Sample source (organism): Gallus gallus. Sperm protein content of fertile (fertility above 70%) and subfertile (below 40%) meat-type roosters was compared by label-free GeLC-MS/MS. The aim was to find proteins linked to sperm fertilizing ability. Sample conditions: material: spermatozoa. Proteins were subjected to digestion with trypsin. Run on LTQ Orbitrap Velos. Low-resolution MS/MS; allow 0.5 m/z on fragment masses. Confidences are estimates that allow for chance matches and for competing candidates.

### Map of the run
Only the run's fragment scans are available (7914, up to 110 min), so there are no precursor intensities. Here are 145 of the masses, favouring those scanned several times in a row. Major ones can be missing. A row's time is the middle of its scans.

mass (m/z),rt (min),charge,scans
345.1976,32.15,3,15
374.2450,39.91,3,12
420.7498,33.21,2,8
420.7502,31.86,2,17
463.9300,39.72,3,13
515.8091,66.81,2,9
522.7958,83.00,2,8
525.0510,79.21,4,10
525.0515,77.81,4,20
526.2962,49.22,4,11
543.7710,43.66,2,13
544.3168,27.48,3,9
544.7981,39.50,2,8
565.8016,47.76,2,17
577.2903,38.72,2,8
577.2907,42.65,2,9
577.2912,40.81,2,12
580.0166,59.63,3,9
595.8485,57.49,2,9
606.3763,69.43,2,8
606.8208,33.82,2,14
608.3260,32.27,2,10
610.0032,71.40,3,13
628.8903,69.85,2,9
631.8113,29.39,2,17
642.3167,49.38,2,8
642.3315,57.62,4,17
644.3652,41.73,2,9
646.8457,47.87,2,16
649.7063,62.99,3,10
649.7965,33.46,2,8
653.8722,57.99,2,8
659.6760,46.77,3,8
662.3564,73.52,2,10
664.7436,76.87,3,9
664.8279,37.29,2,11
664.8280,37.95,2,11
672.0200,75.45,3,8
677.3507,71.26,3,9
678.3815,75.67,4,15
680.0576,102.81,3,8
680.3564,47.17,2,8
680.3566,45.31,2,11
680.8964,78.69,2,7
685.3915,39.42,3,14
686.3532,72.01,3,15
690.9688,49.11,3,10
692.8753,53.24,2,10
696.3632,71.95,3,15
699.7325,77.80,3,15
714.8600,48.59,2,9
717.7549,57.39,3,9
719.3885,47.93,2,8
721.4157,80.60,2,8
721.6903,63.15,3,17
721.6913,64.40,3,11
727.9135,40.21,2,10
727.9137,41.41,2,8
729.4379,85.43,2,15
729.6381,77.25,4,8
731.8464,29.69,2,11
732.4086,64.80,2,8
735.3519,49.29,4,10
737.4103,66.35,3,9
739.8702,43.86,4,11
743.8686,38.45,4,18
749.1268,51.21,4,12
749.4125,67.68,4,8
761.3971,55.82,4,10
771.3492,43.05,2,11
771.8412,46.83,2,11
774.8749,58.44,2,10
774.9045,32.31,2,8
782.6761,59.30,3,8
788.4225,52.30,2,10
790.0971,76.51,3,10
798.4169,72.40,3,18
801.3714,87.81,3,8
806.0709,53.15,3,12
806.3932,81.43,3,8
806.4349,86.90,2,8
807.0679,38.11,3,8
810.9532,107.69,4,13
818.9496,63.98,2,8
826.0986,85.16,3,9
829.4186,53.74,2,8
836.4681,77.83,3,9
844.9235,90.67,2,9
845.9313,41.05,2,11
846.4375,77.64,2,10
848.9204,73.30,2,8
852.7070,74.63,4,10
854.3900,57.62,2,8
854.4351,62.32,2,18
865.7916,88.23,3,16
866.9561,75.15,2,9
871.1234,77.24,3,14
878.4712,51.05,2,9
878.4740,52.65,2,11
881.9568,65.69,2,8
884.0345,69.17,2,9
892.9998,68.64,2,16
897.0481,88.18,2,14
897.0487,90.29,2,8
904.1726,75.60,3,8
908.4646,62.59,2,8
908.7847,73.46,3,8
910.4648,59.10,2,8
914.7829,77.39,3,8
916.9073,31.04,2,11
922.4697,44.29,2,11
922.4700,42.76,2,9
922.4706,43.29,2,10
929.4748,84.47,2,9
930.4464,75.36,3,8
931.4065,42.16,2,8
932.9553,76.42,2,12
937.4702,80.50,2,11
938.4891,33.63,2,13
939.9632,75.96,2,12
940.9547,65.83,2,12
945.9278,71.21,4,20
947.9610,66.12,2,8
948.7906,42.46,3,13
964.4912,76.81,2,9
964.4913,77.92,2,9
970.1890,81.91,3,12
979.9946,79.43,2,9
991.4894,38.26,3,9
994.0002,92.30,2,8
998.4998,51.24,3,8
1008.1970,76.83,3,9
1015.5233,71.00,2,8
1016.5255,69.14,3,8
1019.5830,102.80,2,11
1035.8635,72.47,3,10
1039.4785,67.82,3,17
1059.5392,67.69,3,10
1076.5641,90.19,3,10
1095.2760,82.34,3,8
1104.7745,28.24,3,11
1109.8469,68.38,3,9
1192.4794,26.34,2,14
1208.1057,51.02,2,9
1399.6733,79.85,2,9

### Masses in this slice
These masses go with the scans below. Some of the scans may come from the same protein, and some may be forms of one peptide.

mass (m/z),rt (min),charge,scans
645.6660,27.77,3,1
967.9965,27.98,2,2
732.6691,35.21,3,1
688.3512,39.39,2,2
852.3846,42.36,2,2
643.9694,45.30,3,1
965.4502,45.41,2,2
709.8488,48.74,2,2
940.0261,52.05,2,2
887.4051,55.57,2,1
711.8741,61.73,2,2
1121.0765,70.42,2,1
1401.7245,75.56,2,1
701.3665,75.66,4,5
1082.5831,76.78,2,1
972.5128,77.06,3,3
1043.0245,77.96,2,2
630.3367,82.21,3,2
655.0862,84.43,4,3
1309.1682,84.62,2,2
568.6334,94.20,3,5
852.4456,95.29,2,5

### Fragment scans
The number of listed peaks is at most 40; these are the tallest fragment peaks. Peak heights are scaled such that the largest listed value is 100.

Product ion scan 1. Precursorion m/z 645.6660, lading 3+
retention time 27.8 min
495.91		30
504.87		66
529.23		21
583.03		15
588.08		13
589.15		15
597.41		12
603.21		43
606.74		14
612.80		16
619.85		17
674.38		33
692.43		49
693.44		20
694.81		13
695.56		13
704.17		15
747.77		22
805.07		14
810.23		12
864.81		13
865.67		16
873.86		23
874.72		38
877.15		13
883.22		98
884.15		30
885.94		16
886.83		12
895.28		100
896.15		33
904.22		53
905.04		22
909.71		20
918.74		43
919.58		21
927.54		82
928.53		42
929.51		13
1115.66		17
Match: VAGVDRLTDTSKYTGSHK
Match confidence: confident, 99%
Not ruled out: none found
From: Tubulin polymerization promoting protein family member 2 (TPPP2, A0A8V0YA00)
Fragment matches: b17^2 (895.28), y16^2 (883.22), b9 (927.54), y9^2 (504.87), y6 (692.43), y17^2 (918.74), b9+i (928.53), y13^2 (747.77), y5 (529.23), b11 (1115.66), y11^2 or y17^3 (612.80), y16^3 (589.15), b13^2 (704.17), y14^2 (805.07)

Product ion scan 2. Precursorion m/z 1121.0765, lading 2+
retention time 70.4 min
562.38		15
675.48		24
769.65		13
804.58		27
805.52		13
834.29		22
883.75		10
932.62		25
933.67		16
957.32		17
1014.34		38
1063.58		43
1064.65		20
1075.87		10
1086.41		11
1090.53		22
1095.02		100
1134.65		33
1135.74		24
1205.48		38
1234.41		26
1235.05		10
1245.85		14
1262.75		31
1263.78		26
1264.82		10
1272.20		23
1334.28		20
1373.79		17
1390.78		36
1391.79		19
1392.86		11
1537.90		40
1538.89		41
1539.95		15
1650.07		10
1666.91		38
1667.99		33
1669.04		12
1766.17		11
Match: TINFVEFQQAMKEIC[Carbamidomethyl]VKR
Match confidence: confident, 99%
Not ruled out: none found
From: Tubulin polymerization promoting protein family member 2 (TPPP2, A0A8V0YA00)
Fragment matches: y8 (1063.58), y12+i (1538.89), y12 (1537.90), y16^2 (1014.34), y13 (1666.91), y11 (1390.78), y9 (1134.65), y13+i (1667.99), y10 (1262.75), y6 (804.58), y10+i (1263.78), y7 (932.62), y9+i (1135.74), y5 (675.48), b9-17 (1090.53), y8+i (1064.65), y11+i (1391.79), y11-17 (1373.79), y15^2 (957.32), y7+i (933.67), y4 (562.38), y6+i (805.52), y12^2 (769.65), y14 (1766.17), y14^2 (883.75)

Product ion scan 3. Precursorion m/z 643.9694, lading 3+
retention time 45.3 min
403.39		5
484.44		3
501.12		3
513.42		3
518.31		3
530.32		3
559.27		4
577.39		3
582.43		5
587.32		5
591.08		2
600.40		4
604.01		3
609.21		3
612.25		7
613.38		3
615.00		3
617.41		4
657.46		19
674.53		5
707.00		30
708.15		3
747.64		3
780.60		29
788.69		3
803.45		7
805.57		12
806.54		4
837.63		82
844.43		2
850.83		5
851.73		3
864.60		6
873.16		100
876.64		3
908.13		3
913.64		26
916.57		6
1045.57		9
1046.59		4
Match: NAANFVC[Carbamidomethyl]NYAPSGNFKR
Match confidence: confident, 99%
Not ruled out: none found
From: GLI pathosis related 1 like 1 (GLIPR1L1, A0A8V0YJI2)
Fragment matches: y15^2 (873.16), y14^2 (837.63), y12^2 (707.00), y13^2 (780.60), y11^2 (657.46), y7 or b15-18^2 (805.57), b6 (617.41), b5 (518.31), y10^2 (577.39), y8 (876.64)

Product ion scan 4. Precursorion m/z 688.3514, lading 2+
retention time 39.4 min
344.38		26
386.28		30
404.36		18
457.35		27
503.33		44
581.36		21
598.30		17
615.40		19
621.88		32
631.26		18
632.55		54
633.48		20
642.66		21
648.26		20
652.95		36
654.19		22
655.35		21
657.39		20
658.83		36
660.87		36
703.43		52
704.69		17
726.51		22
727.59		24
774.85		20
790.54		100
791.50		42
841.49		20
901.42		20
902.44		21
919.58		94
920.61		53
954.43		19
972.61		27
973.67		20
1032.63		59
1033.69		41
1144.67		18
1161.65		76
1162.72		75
Match: TIEIESAEVEQK
Match confidence: confident, 99%
Not ruled out: none found
From: Dynein axonemal heavy chain 12 (DNAH12, A0A8V1ACC8)
Fragment matches: y7 (790.54), y8 (919.58), y10 (1161.65), y9 (1032.63), y5 (632.55), y8+i (920.61), y6 (703.43), y4 (503.33), y7+i (791.50), y9+i (1033.69), b4 (457.35), b9 (972.61), b3 (344.38), b7-18 (726.51), y8-17 (902.44), y10^2 (581.36), y5+i (633.48), b9+i (973.67), y5-17 (615.40), y3 (404.36), y10-17 (1144.67)

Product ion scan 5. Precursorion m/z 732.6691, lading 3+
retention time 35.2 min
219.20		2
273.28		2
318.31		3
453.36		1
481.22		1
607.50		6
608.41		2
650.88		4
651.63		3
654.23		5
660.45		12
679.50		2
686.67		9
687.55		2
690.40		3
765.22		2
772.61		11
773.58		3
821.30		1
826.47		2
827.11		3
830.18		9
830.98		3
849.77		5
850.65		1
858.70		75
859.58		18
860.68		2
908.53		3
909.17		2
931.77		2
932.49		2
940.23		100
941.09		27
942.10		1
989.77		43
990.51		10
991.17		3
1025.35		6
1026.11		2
Match: FAVYGDTAASGNNM[Oxidation]TGKNFSK
Match confidence: confident, 99%
Not ruled out: none found
From: Tubulin polymerization promoting protein family member 2 (TPPP2, A0A8V0YA00)
Fragment matches: y18^2 (940.23), y17^2 (858.70), y19^2 (989.77), y19^3 (660.45), y15^2 (772.61), y13^2 (686.67), y16^2 (830.18), y11^2 (607.50), y12^2 (650.88), b18^2 (908.53), b3 (318.31), b2 (219.20)

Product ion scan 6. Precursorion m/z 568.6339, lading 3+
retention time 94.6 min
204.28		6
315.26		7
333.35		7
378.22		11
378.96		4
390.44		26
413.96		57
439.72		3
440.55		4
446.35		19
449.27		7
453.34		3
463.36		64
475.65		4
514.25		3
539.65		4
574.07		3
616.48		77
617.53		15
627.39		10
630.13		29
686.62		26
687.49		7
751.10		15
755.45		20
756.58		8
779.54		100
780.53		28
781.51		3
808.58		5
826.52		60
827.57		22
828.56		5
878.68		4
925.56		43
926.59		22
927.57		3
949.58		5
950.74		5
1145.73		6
Match: SPEEALQAVYGLIEGK
Match confidence: confident, 99%
Not ruled out: none found
From: Tubulin polymerization promoting protein family member 2 (TPPP2, A0A8V0YA00)
Fragment matches: y7 (779.54), y6 (616.48), b9^2 (463.36), b8 (826.52), b8^2 (413.96), b9 (925.56), b12^2 (630.13), y7+i (780.53), b13^2 (686.62), y7^2 (390.44), b8+i (827.57), b9+i (926.59), b7 (755.45), y4 (446.35), y6+i (617.53), b14^2 (751.10), b7^2 (378.22), b6 (627.39), b7+i (756.58), y3-18 (315.26), y3 (333.35), y2 (204.28), b11 (1145.73), b8-18 (808.58), y9 (949.58), y8 (878.68), y9^2 (475.65), y10^2 (539.65), y8^2 (439.72), b5 (514.25)

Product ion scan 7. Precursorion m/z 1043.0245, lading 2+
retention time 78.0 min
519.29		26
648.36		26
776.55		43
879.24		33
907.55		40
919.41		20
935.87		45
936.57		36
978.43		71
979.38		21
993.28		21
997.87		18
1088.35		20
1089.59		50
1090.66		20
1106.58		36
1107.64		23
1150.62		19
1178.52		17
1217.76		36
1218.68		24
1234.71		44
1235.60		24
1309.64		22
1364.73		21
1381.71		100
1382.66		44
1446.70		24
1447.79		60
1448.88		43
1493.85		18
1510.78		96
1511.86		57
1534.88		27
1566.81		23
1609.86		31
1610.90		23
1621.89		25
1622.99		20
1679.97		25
Compared with scan 2, the neutral mass is about 156.10 Da lighter. Shifted by that mass: scan 2's y5 to 519.29 (y4 here), y6 to 648.36 (y5 here), y7 to 776.55 (y6 here), y8 to 907.55 (y7 here), y9 to 978.43 (y8 here).
Match: TINFVEFQQAMKEIC[Carbamidomethyl]VK
Match confidence: confident, 99%
Not ruled out: none found
From: Tubulin polymerization promoting protein family member 2 (TPPP2, A0A8V0YA00)
Fragment matches: y11 (1381.71), y12 (1510.78), y8 (978.43), y12+i (1511.86), b9-18 or y9-17 (1089.59), y15^2 (935.87), y11+i (1382.66), y10 (1234.71), y6 (776.55), y7 (907.55), y9 (1106.58), y14^2 (879.24), y13 (1609.86), y5 (648.36), y4 (519.29), b14 (1679.97), y10+i (1235.60), y13+i (1610.90), b13 (1566.81), b11 (1309.64), y11-17 (1364.73), y8+i (979.38), a10 (1150.62), y12-17 (1493.85), b10 (1178.52)

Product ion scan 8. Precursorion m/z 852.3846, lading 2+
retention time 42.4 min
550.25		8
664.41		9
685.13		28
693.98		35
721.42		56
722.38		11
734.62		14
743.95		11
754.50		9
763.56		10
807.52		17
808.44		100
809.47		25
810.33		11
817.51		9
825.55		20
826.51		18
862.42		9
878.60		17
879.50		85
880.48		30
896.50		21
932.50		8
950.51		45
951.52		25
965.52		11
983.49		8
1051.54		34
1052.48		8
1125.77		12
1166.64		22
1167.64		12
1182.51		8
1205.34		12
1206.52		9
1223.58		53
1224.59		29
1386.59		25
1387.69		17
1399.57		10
Match: FAVYGDTAASGNNMTGK
Match confidence: confident, 99%
Not ruled out: none found
From: Tubulin polymerization promoting protein family member 2 (TPPP2, A0A8V0YA00)
Fragment matches: y8 (808.44), y9 (879.50), y7 (721.42), y13 (1223.58), y10 (950.51), y14^2 (693.98), y11 (1051.54), y9+i (880.48), y13+i (1224.59), y10+i (951.52), y8+i (809.47), y14 (1386.59), y12 (1166.64), b9 (896.50), b8 (825.55), y14+i (1387.69), b8-18 (807.52), y12+i (1167.64), b10-18 (965.52), y7+i (722.38), b14 (1399.57), b7 (754.50), y6 (664.41), y9-17 (862.42), b10 (983.49), y10-18 (932.50), y5 (550.25), y11+i (1052.48)

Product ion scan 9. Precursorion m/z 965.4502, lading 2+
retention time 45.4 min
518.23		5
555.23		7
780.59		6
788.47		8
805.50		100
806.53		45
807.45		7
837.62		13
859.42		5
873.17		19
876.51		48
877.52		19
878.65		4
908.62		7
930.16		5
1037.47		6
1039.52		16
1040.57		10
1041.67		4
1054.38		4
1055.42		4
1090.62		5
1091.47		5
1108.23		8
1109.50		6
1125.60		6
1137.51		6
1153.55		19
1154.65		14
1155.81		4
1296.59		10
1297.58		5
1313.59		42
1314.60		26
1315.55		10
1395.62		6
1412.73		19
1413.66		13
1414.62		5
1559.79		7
Same neutral mass as scan 3, at another charge and at about the same time. The peaks in common include scan 3's b5, y8, y13^2, y14^2 and y15^2.
Match: NAANFVC[Carbamidomethyl]NYAPSGNFKR
Match confidence: confident, 99%
Not ruled out: none found
From: GLI pathosis related 1 like 1 (GLIPR1L1, A0A8V0YJI2)
Fragment matches: y7 (805.50), y8 (876.51), y7+i (806.53), y11 (1313.59), y11+i (1314.60), y15^2 (873.17), y12 (1412.73), y8+i (877.52), y10 (1153.55), y9 (1039.52), y10+i (1154.65), y12+i (1413.66), y14^2 (837.62), y9+i (1040.57), y11-17 (1296.59), y7-17 (788.47), y16^2 (908.62), y13 (1559.79), y13^2 (780.59), b10 (1125.60), b9-17 (1037.47), y12-17 (1395.62), y11-17+i (1297.58), b5 (518.23), y8-17 (859.42), b9 (1054.38)

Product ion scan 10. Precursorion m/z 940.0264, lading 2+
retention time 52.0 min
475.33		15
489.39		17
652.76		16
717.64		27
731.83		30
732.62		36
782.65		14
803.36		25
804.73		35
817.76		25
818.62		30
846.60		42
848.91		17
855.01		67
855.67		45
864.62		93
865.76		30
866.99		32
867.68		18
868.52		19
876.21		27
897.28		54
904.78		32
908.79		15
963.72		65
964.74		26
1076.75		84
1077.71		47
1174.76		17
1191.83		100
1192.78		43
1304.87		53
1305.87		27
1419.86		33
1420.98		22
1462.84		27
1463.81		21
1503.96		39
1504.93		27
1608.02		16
Match: AVTSTDIDIVFNKVKTK
Match confidence: confident, 99%
Not ruled out: none found
From: Tubulin polymerization promoting protein family member 2 (TPPP2, A0A8V0YA00)
Fragment matches: y10 (1191.83), y7 (864.62), y9 (1076.75), y15^2 (855.01), y8 (963.72), y11 (1304.87), y9+i (1077.71), y10+i (1192.78), b14 (1503.96), y14^2 (804.73), y12 (1419.86), y16^2 (904.78), b16^2 (866.99), y7+i (865.76), b14+i (1504.93), y11+i (1305.87), y6 (717.64), y8+i (964.74), b8 (803.36), y12+i (1420.98), y10-17 (1174.76), y14 (1608.02), y4 (475.33)

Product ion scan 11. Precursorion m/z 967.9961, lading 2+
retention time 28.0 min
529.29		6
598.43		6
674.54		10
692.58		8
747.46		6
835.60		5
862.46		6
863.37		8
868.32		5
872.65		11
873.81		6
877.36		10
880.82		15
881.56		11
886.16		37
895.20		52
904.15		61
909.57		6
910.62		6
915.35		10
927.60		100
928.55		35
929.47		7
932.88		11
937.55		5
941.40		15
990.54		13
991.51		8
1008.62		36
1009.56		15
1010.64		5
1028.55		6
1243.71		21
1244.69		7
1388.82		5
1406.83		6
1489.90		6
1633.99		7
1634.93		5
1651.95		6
The same neutral mass as scan 1, in a different charge state and at about the same time. Shared peaks include that scan's b9, b17^2, y5, y6 and y13^2.
Match: VAGVDRLTDTSKYTGSHK
Match confidence: fairly confident, 90%
Not ruled out: none found
From: Tubulin polymerization promoting protein family member 2 (TPPP2, A0A8V0YA00)
Fragment matches: b9 (927.60), b17^2 (895.20), b17-18^2 (886.16), y9 (1008.62), b9+i (928.55), b12 (1243.71), y9+i (1009.56), y9-18 (990.54), y6-18 (674.54), y6 (692.58), y9-18+i (991.51), b12+i (1244.69), b16-18 (1633.99), y13^2 (747.46), b10 (1028.55), b13 (1406.83), b9-17 (910.62), b14-18 (1489.90), y5 (529.29), b16 (1651.95), b6 (598.43), b9-18 (909.57), b13-18 (1388.82)

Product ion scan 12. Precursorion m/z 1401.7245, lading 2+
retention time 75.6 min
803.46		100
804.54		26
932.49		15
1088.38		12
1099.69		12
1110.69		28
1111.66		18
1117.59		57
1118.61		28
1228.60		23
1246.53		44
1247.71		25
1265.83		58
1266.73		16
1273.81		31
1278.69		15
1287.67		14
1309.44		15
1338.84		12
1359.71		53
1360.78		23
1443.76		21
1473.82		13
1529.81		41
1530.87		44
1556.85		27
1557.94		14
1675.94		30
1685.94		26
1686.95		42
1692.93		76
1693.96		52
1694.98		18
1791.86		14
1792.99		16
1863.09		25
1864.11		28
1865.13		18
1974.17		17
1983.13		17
Match: GKSPEEALQAVYGLIEGKEPSNVGTTK
Match confidence: fairly confident, 90%
Not ruled out: none found
From: Tubulin polymerization promoting protein family member 2 (TPPP2, A0A8V0YA00)
Fragment matches: y8 (803.46), y16 (1692.93), y24^2 (1265.83), y11 (1117.59), y13 (1359.71), y16+i (1693.96), y15+i (1530.87), y12 (1246.53), y15 (1529.81), b12 (1273.81), b11 (1110.69), y18+i (1864.11), y11+i (1118.61), b15 (1556.85), b16 (1685.94), y8+i (804.54), y12+i (1247.71), y18 (1863.09), y12-18 (1228.60), y13+i (1360.78), b14 (1443.76), b11+i (1111.66), y17+i (1792.99), y25^2 (1309.44), y9 (932.49), y17 (1791.86), b15+i (1557.94), y11-18 (1099.69), y21^2 (1088.38)

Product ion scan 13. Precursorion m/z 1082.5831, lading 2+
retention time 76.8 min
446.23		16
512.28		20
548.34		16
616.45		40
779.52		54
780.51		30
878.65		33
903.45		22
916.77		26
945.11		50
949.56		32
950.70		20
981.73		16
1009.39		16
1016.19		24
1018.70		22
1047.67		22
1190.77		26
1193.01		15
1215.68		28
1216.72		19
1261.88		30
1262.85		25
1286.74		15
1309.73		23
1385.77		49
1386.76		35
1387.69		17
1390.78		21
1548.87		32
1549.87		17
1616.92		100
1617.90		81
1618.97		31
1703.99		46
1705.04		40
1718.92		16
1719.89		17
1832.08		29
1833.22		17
Against scan 6, this peptide measures about 460.27 Da heavier. Shared peaks include that scan's y4, y6, y7, y8 and y9. Moved by the same mass: scan 6's b7 to 1215.68 (b11 here), b8 to 1286.74 (b12 here), b9 to 1385.77 (b13 here).
Match: FKGKSPEEALQAVYGLIEGK
Match confidence: confident, 99%
Not ruled out: none found
From: Tubulin polymerization promoting protein family member 2 (TPPP2, A0A8V0YA00)
Fragment matches: y15 (1616.92), y15+i (1617.90), y7 (779.52), y18^2 (945.11), b13 (1385.77), y16 (1703.99), y16+i (1705.04), y6 (616.45), b13+i (1386.76), y8 (878.65), b14 (1548.87), y9 (949.56), y7+i (780.51), y12 (1261.88), y17 or b17 (1832.08), b11 (1215.68), y17^2 or b17^2 (916.77), y11 (1190.77), y12+i (1262.85), b8 (903.45), y13 (1390.78), y9+i (950.70), b11+i (1216.72), b16+i (1719.89), b14+i (1549.87), b5 (548.34), y4 (446.23), b16 (1718.92), y19^2 (1009.39), b12 (1286.74)

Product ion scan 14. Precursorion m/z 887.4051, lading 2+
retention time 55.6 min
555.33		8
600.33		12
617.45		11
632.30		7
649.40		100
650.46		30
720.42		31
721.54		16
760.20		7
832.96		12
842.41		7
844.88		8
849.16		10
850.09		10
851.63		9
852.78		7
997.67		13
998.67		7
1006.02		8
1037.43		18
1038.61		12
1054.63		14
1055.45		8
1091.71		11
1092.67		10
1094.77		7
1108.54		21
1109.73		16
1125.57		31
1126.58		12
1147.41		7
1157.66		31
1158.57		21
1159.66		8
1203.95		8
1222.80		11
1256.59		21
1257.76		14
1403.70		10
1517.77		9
Against scan 9, this peptide measures about 156.09 Da lighter. Recurring here: scan 9's b9 and b10. Shifted by that mass: scan 9's y7 to 649.40 (y6 here), y8 to 720.42 (y7 here), y10 to 997.67 (y9 here), y11 to 1157.66 (y10 here), y12 to 1256.59 (y11 here).
Match: NAANFVC[Carbamidomethyl]NYAPSGNFK
Match confidence: confident, 99%
Not ruled out: none found
From: GLI pathosis related 1 like 1 (GLIPR1L1, A0A8V0YJI2)
Fragment matches: y6 (649.40), y10 (1157.66), b10 (1125.57), y7 (720.42), y6+i (650.46), y10+i (1158.57), b10-17 (1108.54), y11 (1256.59), b9-17 (1037.43), y7+i (721.54), b10-17+i (1109.73), y11+i (1257.76), b9 (1054.63), y9 (997.67), b10+i (1126.58), b9-17+i (1038.61), b6-17 (600.33), b6 (617.45), b11 (1222.80), y12 (1403.70), y13 (1517.77), b9+i (1055.45), y9+i (998.67), y6-17 (632.30)

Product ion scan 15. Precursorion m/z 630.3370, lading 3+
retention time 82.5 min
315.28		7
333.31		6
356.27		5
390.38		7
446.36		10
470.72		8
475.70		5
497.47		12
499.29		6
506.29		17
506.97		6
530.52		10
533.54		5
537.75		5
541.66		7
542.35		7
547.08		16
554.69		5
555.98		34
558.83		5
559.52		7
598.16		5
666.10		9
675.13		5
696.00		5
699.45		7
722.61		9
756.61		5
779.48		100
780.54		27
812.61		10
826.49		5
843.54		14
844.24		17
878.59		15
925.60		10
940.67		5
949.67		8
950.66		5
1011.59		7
Against scan 6, the neutral mass is about 185.11 Da heavier. Shared peaks include scan 6's y3, y4, y7, y7^2, y8 and y9. Shifted by that mass, divided by the ion's charge: that scan's b5 to 699.45 (b7 here), b6 to 812.61 (b8 here), b7 to 940.67 (b9 here), b8 to 1011.59 (b10 here), b8^2 to 506.29 (b10^2 here).
Match: GKSPEEALQAVYGLIEGK
Match confidence: confident, 99%
Not ruled out: none found
From: Tubulin polymerization promoting protein family member 2 (TPPP2, A0A8V0YA00)
Fragment matches: y7 (779.48), b11^2 (555.98), y7+i (780.54), b10^2 (506.29), b11-18^2 (547.08), y8 (878.59), b16^2 or y16-18^2 (843.54), b10-18^2 (497.47), y10-18^2 (530.52), y4 (446.36), b8 (812.61), b14^2 (722.61), b13^2 (666.10), y9 (949.67), b10 (1011.59), b7 (699.45), y7^2 (390.38), y5 (559.52), y3 (333.31), b5 (499.29), y13^2 (696.00), b9 (940.67), y9+i (950.66)

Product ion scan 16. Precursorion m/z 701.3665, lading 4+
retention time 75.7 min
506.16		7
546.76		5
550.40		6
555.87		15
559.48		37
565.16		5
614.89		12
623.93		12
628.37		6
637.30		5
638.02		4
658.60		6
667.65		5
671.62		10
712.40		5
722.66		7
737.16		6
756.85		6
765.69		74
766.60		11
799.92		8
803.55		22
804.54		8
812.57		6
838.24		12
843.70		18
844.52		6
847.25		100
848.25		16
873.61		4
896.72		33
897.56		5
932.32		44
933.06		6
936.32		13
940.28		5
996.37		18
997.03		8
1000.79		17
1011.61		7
Compared with scan 15, this peptide measures about 913.45 Da heavier. Shared peaks include that scan's b8, b10, b11^2 and b14^2. Moved by the same mass, divided by the ion's charge: that scan's y7^2 to 847.25 (y16^2 here).
Match: GKSPEEALQAVYGLIEGKEPSNVGTTK
Match confidence: confident, 99%
Not ruled out: none found
From: Tubulin polymerization promoting protein family member 2 (TPPP2, A0A8V0YA00)
Fragment matches: y16^2 (847.25), y15^2 (765.69), y18^2 or y9 (932.32), y11^2 (559.48), y17^2 (896.72), y8 (803.55), b16^2 (843.70), y19^2 (996.37), b19^2 (1000.79), b11^2 (555.87), b18^2 (936.32), y16-18^2 or y24-18^3 (838.24), y12^2 (623.93), y13-18^2 (671.62), b23^3 (799.92), y8+i (804.54), b10 (1011.61), b14^2 (722.66), b6 (628.37), b8 (812.57), y14^2 (737.16)

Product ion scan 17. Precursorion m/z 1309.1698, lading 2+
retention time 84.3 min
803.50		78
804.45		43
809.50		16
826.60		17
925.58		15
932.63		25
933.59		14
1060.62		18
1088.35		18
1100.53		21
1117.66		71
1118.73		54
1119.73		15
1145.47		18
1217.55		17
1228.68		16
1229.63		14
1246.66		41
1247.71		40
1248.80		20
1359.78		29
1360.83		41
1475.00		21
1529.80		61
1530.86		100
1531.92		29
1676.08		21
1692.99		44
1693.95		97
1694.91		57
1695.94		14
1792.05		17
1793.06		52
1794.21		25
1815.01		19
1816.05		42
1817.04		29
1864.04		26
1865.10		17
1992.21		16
Relative to scan 12, this peptide measures about 185.11 Da lighter. Shared peaks include scan 12's y9, y11, y12, y13, y15, y16, y17 and y21^2. Moved by the same mass: scan 12's b11 to 925.58 (b9 here).
Match: SPEEALQAVYGLIEGKEPSNVGTTK
Match confidence: fairly confident, 90%
Not ruled out: none found
From: Tubulin polymerization promoting protein family member 2 (TPPP2, A0A8V0YA00)
Fragment matches: y8 (803.50), y11 (1117.66), y15 (1529.80), y11+i (1118.73), y16 (1692.99), y8+i (804.45), y12 (1246.66), y12+i (1247.71), y13 (1359.78), y9 (932.63), y11-17 (1100.53), b17 (1815.01), y10 (1060.62), y21^2 (1088.35), b11 (1145.47), b8 (826.60), y17 (1792.05), y12-18 (1228.68), b8-17 (809.50), b9 (925.58), y9+i (933.59)

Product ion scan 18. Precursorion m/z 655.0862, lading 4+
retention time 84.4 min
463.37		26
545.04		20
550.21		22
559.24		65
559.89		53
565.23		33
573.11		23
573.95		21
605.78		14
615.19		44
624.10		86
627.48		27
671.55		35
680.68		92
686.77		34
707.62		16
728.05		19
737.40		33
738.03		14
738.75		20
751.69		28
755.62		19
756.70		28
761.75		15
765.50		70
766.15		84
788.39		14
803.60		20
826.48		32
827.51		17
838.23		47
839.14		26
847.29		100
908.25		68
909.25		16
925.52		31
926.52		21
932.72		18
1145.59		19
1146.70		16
The same neutral mass as scan 17, in a different charge state and at about the same time. The peaks in common include scan 17's b8, b9, b11 and y8.
Match: SPEEALQAVYGLIEGKEPSNVGTTK
Match confidence: fairly confident, 90%
Not ruled out: none found
From: Tubulin polymerization promoting protein family member 2 (TPPP2, A0A8V0YA00)
Fragment matches: y16^2 (847.29), y13^2 (680.68), y12^2 (624.10), y15^2 (765.50), b17^2 (908.25), b13^2 (686.77), y14^2 or b7-18 (737.40), y16^3 (565.23), b8 (826.48), b9 (925.52), y15-18^2 (756.70), b6 (627.48), b9+i (926.52), b10^2 (545.04), y8 (803.60), b11 (1145.59), y14-18^2 (728.05), b8+i (827.51), b11+i (1146.70)

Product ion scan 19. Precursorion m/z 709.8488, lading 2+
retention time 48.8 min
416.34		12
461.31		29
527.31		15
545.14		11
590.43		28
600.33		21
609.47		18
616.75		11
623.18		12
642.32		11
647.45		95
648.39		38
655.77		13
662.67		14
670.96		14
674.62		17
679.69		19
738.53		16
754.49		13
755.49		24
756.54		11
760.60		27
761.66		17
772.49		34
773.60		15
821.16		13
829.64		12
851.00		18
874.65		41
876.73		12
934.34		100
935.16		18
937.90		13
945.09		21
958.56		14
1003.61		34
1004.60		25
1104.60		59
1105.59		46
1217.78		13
Match: SNITENIGEWQK
Match confidence: confident, 99%
Not ruled out: none found
From: Dynein axonemal heavy chain 12 (DNAH12, A0A8V1ACC8)
Fragment matches: y5 (647.45), y9 (1104.60), y9+i (1105.59), y7 (874.65), y5+i (648.39), y8 (1003.61), b7 (772.49), y3 (461.31), y4 (590.43), y6 (760.60), y8+i (1004.60), b7-17 (755.49), y10^2 (609.47), y6+i (761.66), b5-18 (527.31), b7+i (773.60), b9 (958.56), b7-18 (754.49), y10 (1217.78), b8 (829.64), b4 (416.34), b6-17 (642.32), b7-17+i (756.54)

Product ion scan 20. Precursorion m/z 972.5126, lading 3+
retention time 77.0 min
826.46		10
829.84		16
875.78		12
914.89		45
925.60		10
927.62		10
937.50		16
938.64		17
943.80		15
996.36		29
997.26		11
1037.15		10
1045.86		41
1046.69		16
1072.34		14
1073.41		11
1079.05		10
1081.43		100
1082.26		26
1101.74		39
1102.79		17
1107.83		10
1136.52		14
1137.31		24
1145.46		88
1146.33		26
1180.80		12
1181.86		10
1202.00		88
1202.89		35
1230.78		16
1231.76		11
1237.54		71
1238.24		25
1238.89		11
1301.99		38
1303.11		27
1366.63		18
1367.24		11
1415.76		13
Compared with scan 17, the neutral mass is about 298.19 Da heavier. The peaks in common include scan 17's b8 and b9. Moved by the same mass, divided by the ion's charge: scan 17's y8 to 1101.74 (y11 here), y9 to 1230.78 (y12 here), y11 to 1415.76 (y14 here), y21^2 to 1237.54 (y24^2 here).
Match: SPEEALQAVYGLIEGKEPSNVGTTKVAK
Match confidence: fairly confident, 90%
Not ruled out: none found
From: Tubulin polymerization promoting protein family member 2 (TPPP2, A0A8V0YA00)
Fragment matches: y21^2 (1081.43), y23^2 (1202.00), y22^2 or b11 (1145.46), y24^2 (1237.54), y18^2 (914.89), y20^2 (1045.86), y11 (1101.74), y25^2 (1301.99), y19^2 (996.36), y26^2 (1366.63), y11+i (1102.79), y12 (1230.78), y16^2 (829.84), y27^3 (943.80), y14 (1415.76), y12+i (1231.76), b9 (925.60), b8 (826.46)

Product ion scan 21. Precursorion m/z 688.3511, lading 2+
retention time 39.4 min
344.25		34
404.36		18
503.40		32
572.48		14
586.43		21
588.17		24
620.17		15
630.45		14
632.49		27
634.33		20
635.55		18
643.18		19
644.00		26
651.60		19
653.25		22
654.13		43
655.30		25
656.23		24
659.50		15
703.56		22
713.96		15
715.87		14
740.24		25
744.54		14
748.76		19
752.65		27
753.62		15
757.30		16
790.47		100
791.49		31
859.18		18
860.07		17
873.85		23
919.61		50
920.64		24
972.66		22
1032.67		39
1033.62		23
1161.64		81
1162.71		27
Same precursor as scan 4 and at about the same time. Shared peaks include scan 4's y3, y4, y5, y6, y7, y8, y9 and y10.
Match: TIEIESAEVEQK
Match confidence: confident, 99%
Not ruled out: none found
From: Dynein axonemal heavy chain 12 (DNAH12, A0A8V1ACC8)
Fragment matches: y7 (790.47), y10 (1161.64), y8 (919.61), y9 (1032.67), b3 (344.25), y4 (503.40), y7+i (791.49), y10+i (1162.71), y5 (632.49), y8+i (920.64), y9+i (1033.62), y6 (703.56), b9 (972.66), b5 (586.43), y3 (404.36), b7 (744.54)

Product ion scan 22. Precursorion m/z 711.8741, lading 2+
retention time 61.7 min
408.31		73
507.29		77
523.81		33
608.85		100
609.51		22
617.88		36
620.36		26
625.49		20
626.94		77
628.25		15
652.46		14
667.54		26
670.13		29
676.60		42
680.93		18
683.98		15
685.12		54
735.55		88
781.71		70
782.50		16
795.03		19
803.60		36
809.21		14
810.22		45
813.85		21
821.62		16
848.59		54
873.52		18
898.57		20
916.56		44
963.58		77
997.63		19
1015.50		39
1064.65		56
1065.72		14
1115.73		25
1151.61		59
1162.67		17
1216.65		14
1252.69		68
Against scan 10, this peptide measures about 456.30 Da lighter. Moved by the same mass: scan 10's y7 to 408.31 (y3 here), y8 to 507.29 (y4 here), y9 to 620.36 (y5 here), y10 to 735.55 (y6 here), y11 to 848.59 (y7 here).
Match: AVTSTDIDIVFNK
Match confidence: confident, 99%
Not ruled out: none found
From: Tubulin polymerization promoting protein family member 2 (TPPP2, A0A8V0YA00)
Fragment matches: y6 (735.55), y4 (507.29), y8 (963.58), y11^2 (626.94), y3 (408.31), y11 (1252.69), y10 (1151.61), y9 (1064.65), y7 (848.59), b9 (916.56), y12^2 (676.60), b10 (1015.50), y12-18^2 (667.54), y5 (620.36), b9-18 (898.57), b10-18 (997.63), b11 (1162.67), y9+i (1065.72)

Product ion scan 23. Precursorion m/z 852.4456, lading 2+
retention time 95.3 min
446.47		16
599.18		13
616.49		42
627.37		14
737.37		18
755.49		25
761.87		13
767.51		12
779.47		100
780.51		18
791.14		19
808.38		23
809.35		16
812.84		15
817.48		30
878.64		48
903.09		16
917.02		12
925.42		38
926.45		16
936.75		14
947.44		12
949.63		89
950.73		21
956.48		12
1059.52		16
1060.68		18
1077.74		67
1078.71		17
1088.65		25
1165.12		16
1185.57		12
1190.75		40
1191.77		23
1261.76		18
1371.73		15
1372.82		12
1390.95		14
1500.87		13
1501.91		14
The same neutral mass as scan 6, in a different charge state. The peaks in common include scan 6's b6, b7, b9, y4, y6, y7, y8 and y9.
Match: SPEEALQAVYGLIEGK
Match confidence: confident, 99%
Not ruled out: none found
From: Tubulin polymerization promoting protein family member 2 (TPPP2, A0A8V0YA00)
Fragment matches: y7 (779.47), y9 (949.63), y10 (1077.74), y8 (878.64), y6 (616.49), y11 (1190.75), b9 (925.42), b7 (755.49), b10 (1088.65), y11+i (1191.77), y9+i (950.73), y12 (1261.76), b7-18 (737.37), y10-17 or a10 (1060.68), y7+i (780.51), y10+i (1078.71), y4 (446.47), b9+i (926.45), b13 (1371.73), y13 (1390.95), b6 (627.37), y14-18 (1501.91), b14 (1500.87)

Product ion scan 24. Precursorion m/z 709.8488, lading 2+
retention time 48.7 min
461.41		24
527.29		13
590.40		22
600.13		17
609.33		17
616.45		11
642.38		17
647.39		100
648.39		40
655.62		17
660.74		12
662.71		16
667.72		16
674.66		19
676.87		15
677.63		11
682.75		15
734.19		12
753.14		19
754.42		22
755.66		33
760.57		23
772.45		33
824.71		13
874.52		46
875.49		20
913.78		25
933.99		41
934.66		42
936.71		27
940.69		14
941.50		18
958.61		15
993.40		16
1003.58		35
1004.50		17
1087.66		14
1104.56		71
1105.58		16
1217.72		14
The same precursor as scan 19 and at about the same time. The peaks in common include scan 19's y4, y5, y6, y7, y8, y9, y10 and y10^2.
Match: SNITENIGEWQK
Match confidence: confident, 99%
Not ruled out: none found
From: Dynein axonemal heavy chain 12 (DNAH12, A0A8V1ACC8)
Fragment matches: y5 (647.39), y9 (1104.56), y7 (874.52), y5+i (648.39), y8 (1003.58), b7 (772.45), y3 (461.41), y6 (760.57), y4 (590.40), b7-18 (754.42), y7+i (875.49), b9-17 (941.50), y8+i (1004.50), y10^2 (609.33), b6-17 (642.38), y9+i (1105.58), b9 (958.61), y10 (1217.72), b5-18 (527.29)

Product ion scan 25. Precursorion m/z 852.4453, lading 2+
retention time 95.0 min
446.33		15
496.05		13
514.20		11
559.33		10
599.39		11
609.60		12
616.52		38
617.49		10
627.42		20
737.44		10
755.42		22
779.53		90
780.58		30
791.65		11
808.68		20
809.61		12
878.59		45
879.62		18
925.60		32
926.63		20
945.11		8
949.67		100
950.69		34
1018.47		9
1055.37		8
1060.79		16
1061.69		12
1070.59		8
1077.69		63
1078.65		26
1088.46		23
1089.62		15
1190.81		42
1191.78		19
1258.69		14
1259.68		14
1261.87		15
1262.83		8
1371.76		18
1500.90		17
The same precursor as scan 23 and at about the same time. The peaks in common include that scan's y4, y6, y7, y8, y9, y10, y11 and y12.
Match: SPEEALQAVYGLIEGK
Match confidence: confident, 99%
Not ruled out: none found
From: Tubulin polymerization promoting protein family member 2 (TPPP2, A0A8V0YA00)
Fragment matches: y9 (949.67), y7 (779.53), y10 (1077.69), y8 (878.59), y11 (1190.81), y6 (616.52), y9+i (950.69), b9 (925.60), y7+i (780.58), y10+i (1078.65), b7 (755.42), b9+i (926.63), b6 (627.42), y11+i (1191.78), b13 (1371.76), y8+i (879.62), b14 (1500.90), y12 (1261.87), y4 (446.33), b12 (1258.69), b12+i (1259.68), b5 (514.20), a6 or y6-17 (599.39), b7-18 (737.44), y6+i (617.49), y5 (559.33), y12+i (1262.83), b10-18 (1070.59)

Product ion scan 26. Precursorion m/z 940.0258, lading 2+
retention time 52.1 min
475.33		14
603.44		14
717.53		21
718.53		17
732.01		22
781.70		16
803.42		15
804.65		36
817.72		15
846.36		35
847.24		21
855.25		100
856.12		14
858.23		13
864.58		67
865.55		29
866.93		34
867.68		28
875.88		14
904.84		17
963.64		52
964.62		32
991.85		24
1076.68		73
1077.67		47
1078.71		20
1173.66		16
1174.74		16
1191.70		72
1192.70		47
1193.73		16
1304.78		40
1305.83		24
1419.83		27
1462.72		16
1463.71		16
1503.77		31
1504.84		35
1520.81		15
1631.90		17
Same precursor as scan 10 and at about the same time. Shared peaks include that scan's y8, y9, y10, y11, y12, y14^2, y15^2 and y16^2.
Match: AVTSTDIDIVFNKVKTK
Match confidence: confident, 99%
Not ruled out: none found
From: Tubulin polymerization promoting protein family member 2 (TPPP2, A0A8V0YA00)
Fragment matches: y15^2 (855.25), y9 (1076.68), y10 (1191.70), y7 (864.58), y8 (963.64), y10+i (1192.70), y9+i (1077.67), y11 (1304.78), y14^2 (804.65), b14+i (1504.84), b16^2 (866.93), y8+i (964.62), b14 (1503.77), y7+i (865.55), y12 (1419.83), y11+i (1305.83), y6 (717.53), b15 (1631.90), y16^2 (904.84), y10-17 (1174.74), y10-18 (1173.66), b8 (803.42), y13 (1520.81), y4 (475.33), y5 (603.44)

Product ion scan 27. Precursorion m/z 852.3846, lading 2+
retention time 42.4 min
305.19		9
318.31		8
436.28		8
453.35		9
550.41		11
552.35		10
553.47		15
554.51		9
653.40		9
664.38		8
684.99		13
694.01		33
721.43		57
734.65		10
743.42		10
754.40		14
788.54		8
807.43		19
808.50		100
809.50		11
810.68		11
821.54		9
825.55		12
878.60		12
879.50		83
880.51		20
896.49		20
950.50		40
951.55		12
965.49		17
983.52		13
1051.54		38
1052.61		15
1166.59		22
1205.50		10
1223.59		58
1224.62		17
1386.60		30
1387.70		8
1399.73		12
The same precursor as scan 8 and at about the same time. Shared peaks include that scan's y8, y9, y10, y11, y12, y13, y14 and y14^2.
Match: FAVYGDTAASGNNMTGK
Match confidence: confident, 99%
Not ruled out: none found
From: Tubulin polymerization promoting protein family member 2 (TPPP2, A0A8V0YA00)
Fragment matches: y8 (808.50), y9 (879.50), y13 (1223.59), y7 (721.43), y10 (950.50), y11 (1051.54), y14^2 (694.01), y14 (1386.60), y12 (1166.59), y9+i (880.51), b9 (896.49), b8-18 (807.43), b10-18 (965.49), y13+i (1224.62), y11+i (1052.61), b7 (754.40), y14-18^2 (684.99), b10 (983.52), b8 (825.55), y10+i (951.55), b14 (1399.73), y8+i (809.50), y5 (550.41), y13-18 (1205.50), y15-18^2 (734.65), y15^2 (743.42), b6 (653.40), y3 (305.19), a4 (453.35), y6 (664.38), y14+i (1387.70), y4 (436.28), b3 (318.31)

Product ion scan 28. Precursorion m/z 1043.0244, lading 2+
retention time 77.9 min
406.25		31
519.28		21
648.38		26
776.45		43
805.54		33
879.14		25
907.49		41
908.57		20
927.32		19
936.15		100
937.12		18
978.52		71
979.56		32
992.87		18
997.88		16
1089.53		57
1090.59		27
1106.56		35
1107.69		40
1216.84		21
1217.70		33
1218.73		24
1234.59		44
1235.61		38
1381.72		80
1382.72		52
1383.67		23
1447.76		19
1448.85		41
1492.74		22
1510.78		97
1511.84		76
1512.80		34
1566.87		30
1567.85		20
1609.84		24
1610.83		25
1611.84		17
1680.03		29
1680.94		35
Same precursor as scan 7 and at about the same time. Recurring here: scan 7's y8, y9, y10, y11, y12, y13, y14^2 and y15^2.
Match: TINFVEFQQAMKEIC[Carbamidomethyl]VK
Match confidence: confident, 99%
Not ruled out: none found
From: Tubulin polymerization promoting protein family member 2 (TPPP2, A0A8V0YA00)
Fragment matches: y15^2 (936.15), y12 (1510.78), y11 (1381.72), y12+i (1511.84), y8 (978.52), b9-18 or y9-17 (1089.53), y11+i (1382.72), y10 (1234.59), y6 (776.45), y7 (907.49), b9 (1107.69), y10+i (1235.61), y9 (1106.56), b14+i (1680.94), y13^2 (805.54), y3 (406.25), b13 (1566.87), b14 (1680.03), y5 (648.38), y13+i (1610.83), y14^2 (879.14), y13 (1609.84), y12-18 (1492.74), y4 (519.28), b13+i (1567.85), y7+i (908.57), y16^2 (992.87)

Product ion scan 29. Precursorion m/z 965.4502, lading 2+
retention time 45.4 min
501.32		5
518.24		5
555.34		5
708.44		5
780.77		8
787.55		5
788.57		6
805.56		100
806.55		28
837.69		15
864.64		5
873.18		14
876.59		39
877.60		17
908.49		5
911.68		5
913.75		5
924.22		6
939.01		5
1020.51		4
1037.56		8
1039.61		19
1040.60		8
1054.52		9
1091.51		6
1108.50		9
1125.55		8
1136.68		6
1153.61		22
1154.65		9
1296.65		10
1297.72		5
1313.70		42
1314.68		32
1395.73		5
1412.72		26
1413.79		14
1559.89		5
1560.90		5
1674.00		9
Same precursor as scan 9 and at about the same time. Recurring here: scan 9's y10, y11, y12, y13, y13^2, y14^2, y15^2 and y16^2.
Match: NAANFVC[Carbamidomethyl]NYAPSGNFKR
Match confidence: confident, 99%
Not ruled out: none found
From: GLI pathosis related 1 like 1 (GLIPR1L1, A0A8V0YJI2)
Fragment matches: y7 (805.56), y11 (1313.70), y8 (876.59), y11+i (1314.68), y7+i (806.55), y12 (1412.72), y10 (1153.61), y9 (1039.61), y8+i (877.60), y14^2 (837.69), y12+i (1413.79), y15^2 (873.18), y11-17 (1296.65), y10+i (1154.65), b10-17 (1108.50), y14 (1674.00), b9 (1054.52), y13^2 (780.77), y9+i (1040.60), b10 (1125.55), b9-17 (1037.56), y7-17 (788.57), y10-17 (1136.68), y7-18 (787.55), y6 (708.44), y13+i (1560.90), y13 (1559.89), y11-17+i (1297.72), b5-17 (501.32), y16^2 (908.49), b5 (518.24), y12-17 (1395.73)

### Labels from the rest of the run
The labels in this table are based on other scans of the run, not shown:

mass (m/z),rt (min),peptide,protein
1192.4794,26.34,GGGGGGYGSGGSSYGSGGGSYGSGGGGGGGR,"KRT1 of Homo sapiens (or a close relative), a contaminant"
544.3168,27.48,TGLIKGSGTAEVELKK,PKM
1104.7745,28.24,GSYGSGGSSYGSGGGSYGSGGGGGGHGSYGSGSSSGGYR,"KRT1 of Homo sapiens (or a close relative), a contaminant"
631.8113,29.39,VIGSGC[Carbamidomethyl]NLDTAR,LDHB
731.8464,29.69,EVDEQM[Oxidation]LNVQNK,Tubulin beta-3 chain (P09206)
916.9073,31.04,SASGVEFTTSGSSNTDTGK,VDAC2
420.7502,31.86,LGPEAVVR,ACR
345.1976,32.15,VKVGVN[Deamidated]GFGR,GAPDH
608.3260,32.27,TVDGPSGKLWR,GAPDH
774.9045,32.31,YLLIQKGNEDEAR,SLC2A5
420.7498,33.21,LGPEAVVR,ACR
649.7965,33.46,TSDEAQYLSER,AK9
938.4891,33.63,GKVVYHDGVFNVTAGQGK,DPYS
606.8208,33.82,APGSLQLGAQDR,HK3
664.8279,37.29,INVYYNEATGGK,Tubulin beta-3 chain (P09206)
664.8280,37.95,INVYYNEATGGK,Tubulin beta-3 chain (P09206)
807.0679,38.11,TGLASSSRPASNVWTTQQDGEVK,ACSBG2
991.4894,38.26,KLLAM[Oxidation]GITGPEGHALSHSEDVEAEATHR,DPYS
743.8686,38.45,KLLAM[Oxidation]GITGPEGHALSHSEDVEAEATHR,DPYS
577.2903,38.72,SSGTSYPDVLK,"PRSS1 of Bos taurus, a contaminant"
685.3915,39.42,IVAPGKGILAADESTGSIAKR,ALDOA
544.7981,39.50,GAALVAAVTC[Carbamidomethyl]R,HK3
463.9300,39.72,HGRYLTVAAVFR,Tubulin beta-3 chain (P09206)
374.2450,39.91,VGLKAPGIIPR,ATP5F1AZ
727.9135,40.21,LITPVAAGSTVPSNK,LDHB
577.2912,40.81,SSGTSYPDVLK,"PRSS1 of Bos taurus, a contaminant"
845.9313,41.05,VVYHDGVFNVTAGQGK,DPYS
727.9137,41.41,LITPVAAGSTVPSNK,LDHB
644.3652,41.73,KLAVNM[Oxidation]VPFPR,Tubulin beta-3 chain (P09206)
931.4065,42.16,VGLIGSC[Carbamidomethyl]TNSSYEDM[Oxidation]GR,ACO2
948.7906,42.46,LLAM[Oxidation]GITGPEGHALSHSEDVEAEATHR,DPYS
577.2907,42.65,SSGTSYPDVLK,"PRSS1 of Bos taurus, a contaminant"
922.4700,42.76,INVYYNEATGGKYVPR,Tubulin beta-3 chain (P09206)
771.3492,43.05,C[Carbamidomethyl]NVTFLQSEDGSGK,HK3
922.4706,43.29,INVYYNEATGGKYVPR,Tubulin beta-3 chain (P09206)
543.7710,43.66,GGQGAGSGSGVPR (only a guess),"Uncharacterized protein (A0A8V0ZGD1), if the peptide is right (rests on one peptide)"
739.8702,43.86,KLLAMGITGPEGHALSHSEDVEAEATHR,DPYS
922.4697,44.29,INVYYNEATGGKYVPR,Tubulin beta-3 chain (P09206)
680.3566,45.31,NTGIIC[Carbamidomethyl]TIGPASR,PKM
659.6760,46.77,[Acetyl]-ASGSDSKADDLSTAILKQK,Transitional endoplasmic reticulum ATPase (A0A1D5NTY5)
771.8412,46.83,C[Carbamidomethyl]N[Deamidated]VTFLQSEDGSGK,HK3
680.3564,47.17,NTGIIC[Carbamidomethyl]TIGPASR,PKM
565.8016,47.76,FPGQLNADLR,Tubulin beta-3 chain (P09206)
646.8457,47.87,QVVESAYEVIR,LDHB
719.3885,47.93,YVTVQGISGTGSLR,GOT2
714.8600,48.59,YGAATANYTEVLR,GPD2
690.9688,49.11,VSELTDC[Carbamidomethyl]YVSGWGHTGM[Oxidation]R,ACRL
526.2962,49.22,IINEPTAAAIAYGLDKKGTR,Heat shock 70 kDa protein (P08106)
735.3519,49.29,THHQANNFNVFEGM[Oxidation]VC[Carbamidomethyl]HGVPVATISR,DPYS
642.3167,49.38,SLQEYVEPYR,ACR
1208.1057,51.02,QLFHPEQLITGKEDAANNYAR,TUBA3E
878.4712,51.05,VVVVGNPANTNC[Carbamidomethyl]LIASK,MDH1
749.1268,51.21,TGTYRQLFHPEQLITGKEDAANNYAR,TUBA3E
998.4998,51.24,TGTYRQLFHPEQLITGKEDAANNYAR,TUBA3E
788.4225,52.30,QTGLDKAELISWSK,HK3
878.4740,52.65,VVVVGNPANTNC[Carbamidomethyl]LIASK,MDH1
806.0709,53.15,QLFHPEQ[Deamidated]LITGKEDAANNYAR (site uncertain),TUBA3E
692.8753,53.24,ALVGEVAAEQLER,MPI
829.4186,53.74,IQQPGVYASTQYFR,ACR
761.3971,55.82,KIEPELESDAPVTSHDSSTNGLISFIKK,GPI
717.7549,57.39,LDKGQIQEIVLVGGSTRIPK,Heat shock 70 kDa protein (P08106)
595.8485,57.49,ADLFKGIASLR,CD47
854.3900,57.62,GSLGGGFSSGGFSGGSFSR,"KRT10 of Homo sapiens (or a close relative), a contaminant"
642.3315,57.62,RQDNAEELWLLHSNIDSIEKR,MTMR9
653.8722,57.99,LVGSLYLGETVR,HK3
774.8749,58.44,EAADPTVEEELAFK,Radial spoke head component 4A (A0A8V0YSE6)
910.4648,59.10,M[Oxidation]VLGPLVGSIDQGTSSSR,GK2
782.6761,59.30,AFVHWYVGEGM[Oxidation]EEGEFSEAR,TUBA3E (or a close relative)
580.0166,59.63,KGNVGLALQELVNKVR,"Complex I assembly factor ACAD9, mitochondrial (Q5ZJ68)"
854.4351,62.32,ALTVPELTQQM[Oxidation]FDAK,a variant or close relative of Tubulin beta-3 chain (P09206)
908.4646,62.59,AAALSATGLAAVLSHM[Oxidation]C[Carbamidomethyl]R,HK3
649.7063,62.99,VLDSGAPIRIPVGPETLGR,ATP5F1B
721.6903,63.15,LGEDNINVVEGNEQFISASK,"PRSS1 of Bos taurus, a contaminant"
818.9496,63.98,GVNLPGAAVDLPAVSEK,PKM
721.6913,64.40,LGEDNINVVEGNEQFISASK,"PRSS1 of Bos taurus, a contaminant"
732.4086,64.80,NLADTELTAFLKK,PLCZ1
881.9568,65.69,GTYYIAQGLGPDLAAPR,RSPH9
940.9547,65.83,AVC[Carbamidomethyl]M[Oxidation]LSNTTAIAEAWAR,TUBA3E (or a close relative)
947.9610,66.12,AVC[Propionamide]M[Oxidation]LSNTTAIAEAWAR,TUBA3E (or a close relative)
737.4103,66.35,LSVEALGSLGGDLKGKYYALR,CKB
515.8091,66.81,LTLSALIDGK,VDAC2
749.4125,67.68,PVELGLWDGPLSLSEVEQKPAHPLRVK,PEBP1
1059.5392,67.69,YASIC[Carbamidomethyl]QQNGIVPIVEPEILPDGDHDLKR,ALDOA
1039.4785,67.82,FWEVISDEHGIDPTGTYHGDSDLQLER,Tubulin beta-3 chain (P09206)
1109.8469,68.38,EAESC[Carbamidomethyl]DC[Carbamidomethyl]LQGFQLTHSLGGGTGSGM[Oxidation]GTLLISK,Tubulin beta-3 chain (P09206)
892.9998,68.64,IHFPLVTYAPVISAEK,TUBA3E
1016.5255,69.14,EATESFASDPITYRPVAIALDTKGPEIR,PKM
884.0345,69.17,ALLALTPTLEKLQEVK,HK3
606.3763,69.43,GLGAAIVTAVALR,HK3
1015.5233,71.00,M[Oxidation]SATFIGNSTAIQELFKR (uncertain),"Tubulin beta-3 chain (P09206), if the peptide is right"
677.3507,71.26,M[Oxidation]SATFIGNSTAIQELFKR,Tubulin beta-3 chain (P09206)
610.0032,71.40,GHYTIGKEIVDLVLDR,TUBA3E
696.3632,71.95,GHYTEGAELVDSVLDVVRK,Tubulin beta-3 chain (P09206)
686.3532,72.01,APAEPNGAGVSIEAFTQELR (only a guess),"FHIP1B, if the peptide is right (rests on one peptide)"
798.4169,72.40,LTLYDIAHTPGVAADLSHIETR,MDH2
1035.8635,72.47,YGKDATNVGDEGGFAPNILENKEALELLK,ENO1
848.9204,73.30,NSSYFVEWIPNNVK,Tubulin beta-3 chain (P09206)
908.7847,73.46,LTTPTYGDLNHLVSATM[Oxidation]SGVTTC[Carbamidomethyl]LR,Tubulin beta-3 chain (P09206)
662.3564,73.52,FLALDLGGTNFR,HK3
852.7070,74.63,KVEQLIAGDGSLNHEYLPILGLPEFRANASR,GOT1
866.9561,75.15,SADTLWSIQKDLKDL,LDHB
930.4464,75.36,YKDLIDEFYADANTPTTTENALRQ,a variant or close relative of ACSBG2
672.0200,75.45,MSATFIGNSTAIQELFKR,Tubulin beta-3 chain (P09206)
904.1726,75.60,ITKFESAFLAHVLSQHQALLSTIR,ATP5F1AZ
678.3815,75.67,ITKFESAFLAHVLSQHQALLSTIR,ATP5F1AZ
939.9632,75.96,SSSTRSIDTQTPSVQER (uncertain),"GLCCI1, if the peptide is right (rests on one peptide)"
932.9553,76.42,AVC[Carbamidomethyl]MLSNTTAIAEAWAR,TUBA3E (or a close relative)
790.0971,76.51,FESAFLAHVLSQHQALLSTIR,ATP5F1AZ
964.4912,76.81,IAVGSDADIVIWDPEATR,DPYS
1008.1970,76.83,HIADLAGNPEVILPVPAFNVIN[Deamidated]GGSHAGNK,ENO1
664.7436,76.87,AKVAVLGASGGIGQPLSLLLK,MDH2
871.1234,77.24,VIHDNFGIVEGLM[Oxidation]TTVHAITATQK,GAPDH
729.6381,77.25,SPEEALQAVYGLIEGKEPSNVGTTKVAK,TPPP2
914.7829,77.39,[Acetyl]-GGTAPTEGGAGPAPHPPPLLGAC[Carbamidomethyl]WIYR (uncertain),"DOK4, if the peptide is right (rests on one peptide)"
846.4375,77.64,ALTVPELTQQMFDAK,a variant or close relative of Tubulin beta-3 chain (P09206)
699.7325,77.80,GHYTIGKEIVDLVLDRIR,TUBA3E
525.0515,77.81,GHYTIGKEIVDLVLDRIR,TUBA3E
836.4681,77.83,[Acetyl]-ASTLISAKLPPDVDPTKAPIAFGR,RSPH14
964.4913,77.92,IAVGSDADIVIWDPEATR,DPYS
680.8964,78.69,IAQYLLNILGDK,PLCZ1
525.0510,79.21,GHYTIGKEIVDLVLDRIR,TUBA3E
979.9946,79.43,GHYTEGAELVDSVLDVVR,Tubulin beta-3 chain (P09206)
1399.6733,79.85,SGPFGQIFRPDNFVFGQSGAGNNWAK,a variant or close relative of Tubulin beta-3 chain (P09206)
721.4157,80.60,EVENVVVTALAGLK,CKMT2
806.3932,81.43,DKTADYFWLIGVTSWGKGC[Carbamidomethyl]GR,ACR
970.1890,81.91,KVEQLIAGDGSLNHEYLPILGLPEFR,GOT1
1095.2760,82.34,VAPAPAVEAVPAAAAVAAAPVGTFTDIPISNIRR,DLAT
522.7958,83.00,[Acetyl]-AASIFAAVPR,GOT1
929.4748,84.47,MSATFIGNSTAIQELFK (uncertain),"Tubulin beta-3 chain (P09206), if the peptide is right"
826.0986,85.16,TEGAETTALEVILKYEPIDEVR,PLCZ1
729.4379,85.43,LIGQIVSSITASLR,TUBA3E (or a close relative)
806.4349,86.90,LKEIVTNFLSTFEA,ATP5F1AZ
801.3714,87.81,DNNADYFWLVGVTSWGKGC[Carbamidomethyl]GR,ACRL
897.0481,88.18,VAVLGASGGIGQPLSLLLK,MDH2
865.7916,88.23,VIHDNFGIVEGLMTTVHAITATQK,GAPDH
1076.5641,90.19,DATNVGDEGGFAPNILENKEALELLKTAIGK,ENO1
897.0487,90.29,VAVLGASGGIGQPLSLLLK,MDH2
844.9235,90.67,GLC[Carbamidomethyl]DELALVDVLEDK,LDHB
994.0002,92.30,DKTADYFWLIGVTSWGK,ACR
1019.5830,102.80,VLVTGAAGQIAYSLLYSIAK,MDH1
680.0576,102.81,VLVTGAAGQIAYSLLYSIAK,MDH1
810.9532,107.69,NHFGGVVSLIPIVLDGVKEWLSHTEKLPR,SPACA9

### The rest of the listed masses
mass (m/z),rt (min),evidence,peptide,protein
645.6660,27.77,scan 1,VAGVDRLTDTSKYTGSHK,TPPP2
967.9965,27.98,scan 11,VAGVDRLTDTSKYTGSHK,TPPP2
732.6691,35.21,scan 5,FAVYGDTAASGNNM[Oxidation]TGKNFSK,TPPP2
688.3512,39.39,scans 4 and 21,TIEIESAEVEQK,DNAH12
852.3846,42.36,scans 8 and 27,FAVYGDTAASGNNMTGK,TPPP2
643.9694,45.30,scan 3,NAANFVC[Carbamidomethyl]NYAPSGNFKR,GLIPR1L1
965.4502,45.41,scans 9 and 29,NAANFVC[Carbamidomethyl]NYAPSGNFKR,GLIPR1L1
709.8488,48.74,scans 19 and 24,SNITENIGEWQK,DNAH12
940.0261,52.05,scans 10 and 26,AVTSTDIDIVFNKVKTK,TPPP2
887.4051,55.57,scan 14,NAANFVC[Carbamidomethyl]NYAPSGNFK,GLIPR1L1
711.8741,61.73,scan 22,AVTSTDIDIVFNK,TPPP2
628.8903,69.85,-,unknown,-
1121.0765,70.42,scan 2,TINFVEFQQAMKEIC[Carbamidomethyl]VKR,TPPP2
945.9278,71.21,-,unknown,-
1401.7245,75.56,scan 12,GKSPEEALQAVYGLIEGKEPSNVGTTK,TPPP2
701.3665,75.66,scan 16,GKSPEEALQAVYGLIEGKEPSNVGTTK,TPPP2
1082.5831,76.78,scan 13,FKGKSPEEALQAVYGLIEGK,TPPP2
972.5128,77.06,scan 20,SPEEALQAVYGLIEGKEPSNVGTTKVAK,TPPP2
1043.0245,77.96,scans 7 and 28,TINFVEFQQAMKEIC[Carbamidomethyl]VK,TPPP2
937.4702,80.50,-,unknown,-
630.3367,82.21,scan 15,GKSPEEALQAVYGLIEGK,TPPP2
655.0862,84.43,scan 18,SPEEALQAVYGLIEGKEPSNVGTTK,TPPP2
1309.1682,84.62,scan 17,SPEEALQAVYGLIEGKEPSNVGTTK,TPPP2
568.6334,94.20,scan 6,SPEEALQAVYGLIEGK,TPPP2
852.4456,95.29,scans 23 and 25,SPEEALQAVYGLIEGK,TPPP2

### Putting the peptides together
- Scans 1, 2, 5, 6, 7, 8, 10, 11, 12, 13, 15, 16, 17, 18, 20, 22, 23, 25, 26, 27 and 28: 13 peptides of Tubulin polymerization promoting protein family member 2 (TPPP2, A0A8V0YA00). These scans cover residues 11-31, 43-59 and 63-130 of its 168 residues.
- Scans 3, 9, 14 and 29: 2 peptides of GLI pathosis related 1 like 1 (GLIPR1L1, A0A8V0YJI2). These scans cover residues 163-179 of its 262 residues.
- Scans 4, 19, 21 and 24: 2 peptides of Dynein axonemal heavy chain 12 (DNAH12, A0A8V1ACC8). These scans cover residues 2570-2581 and 3287-3298 of its 3968 residues.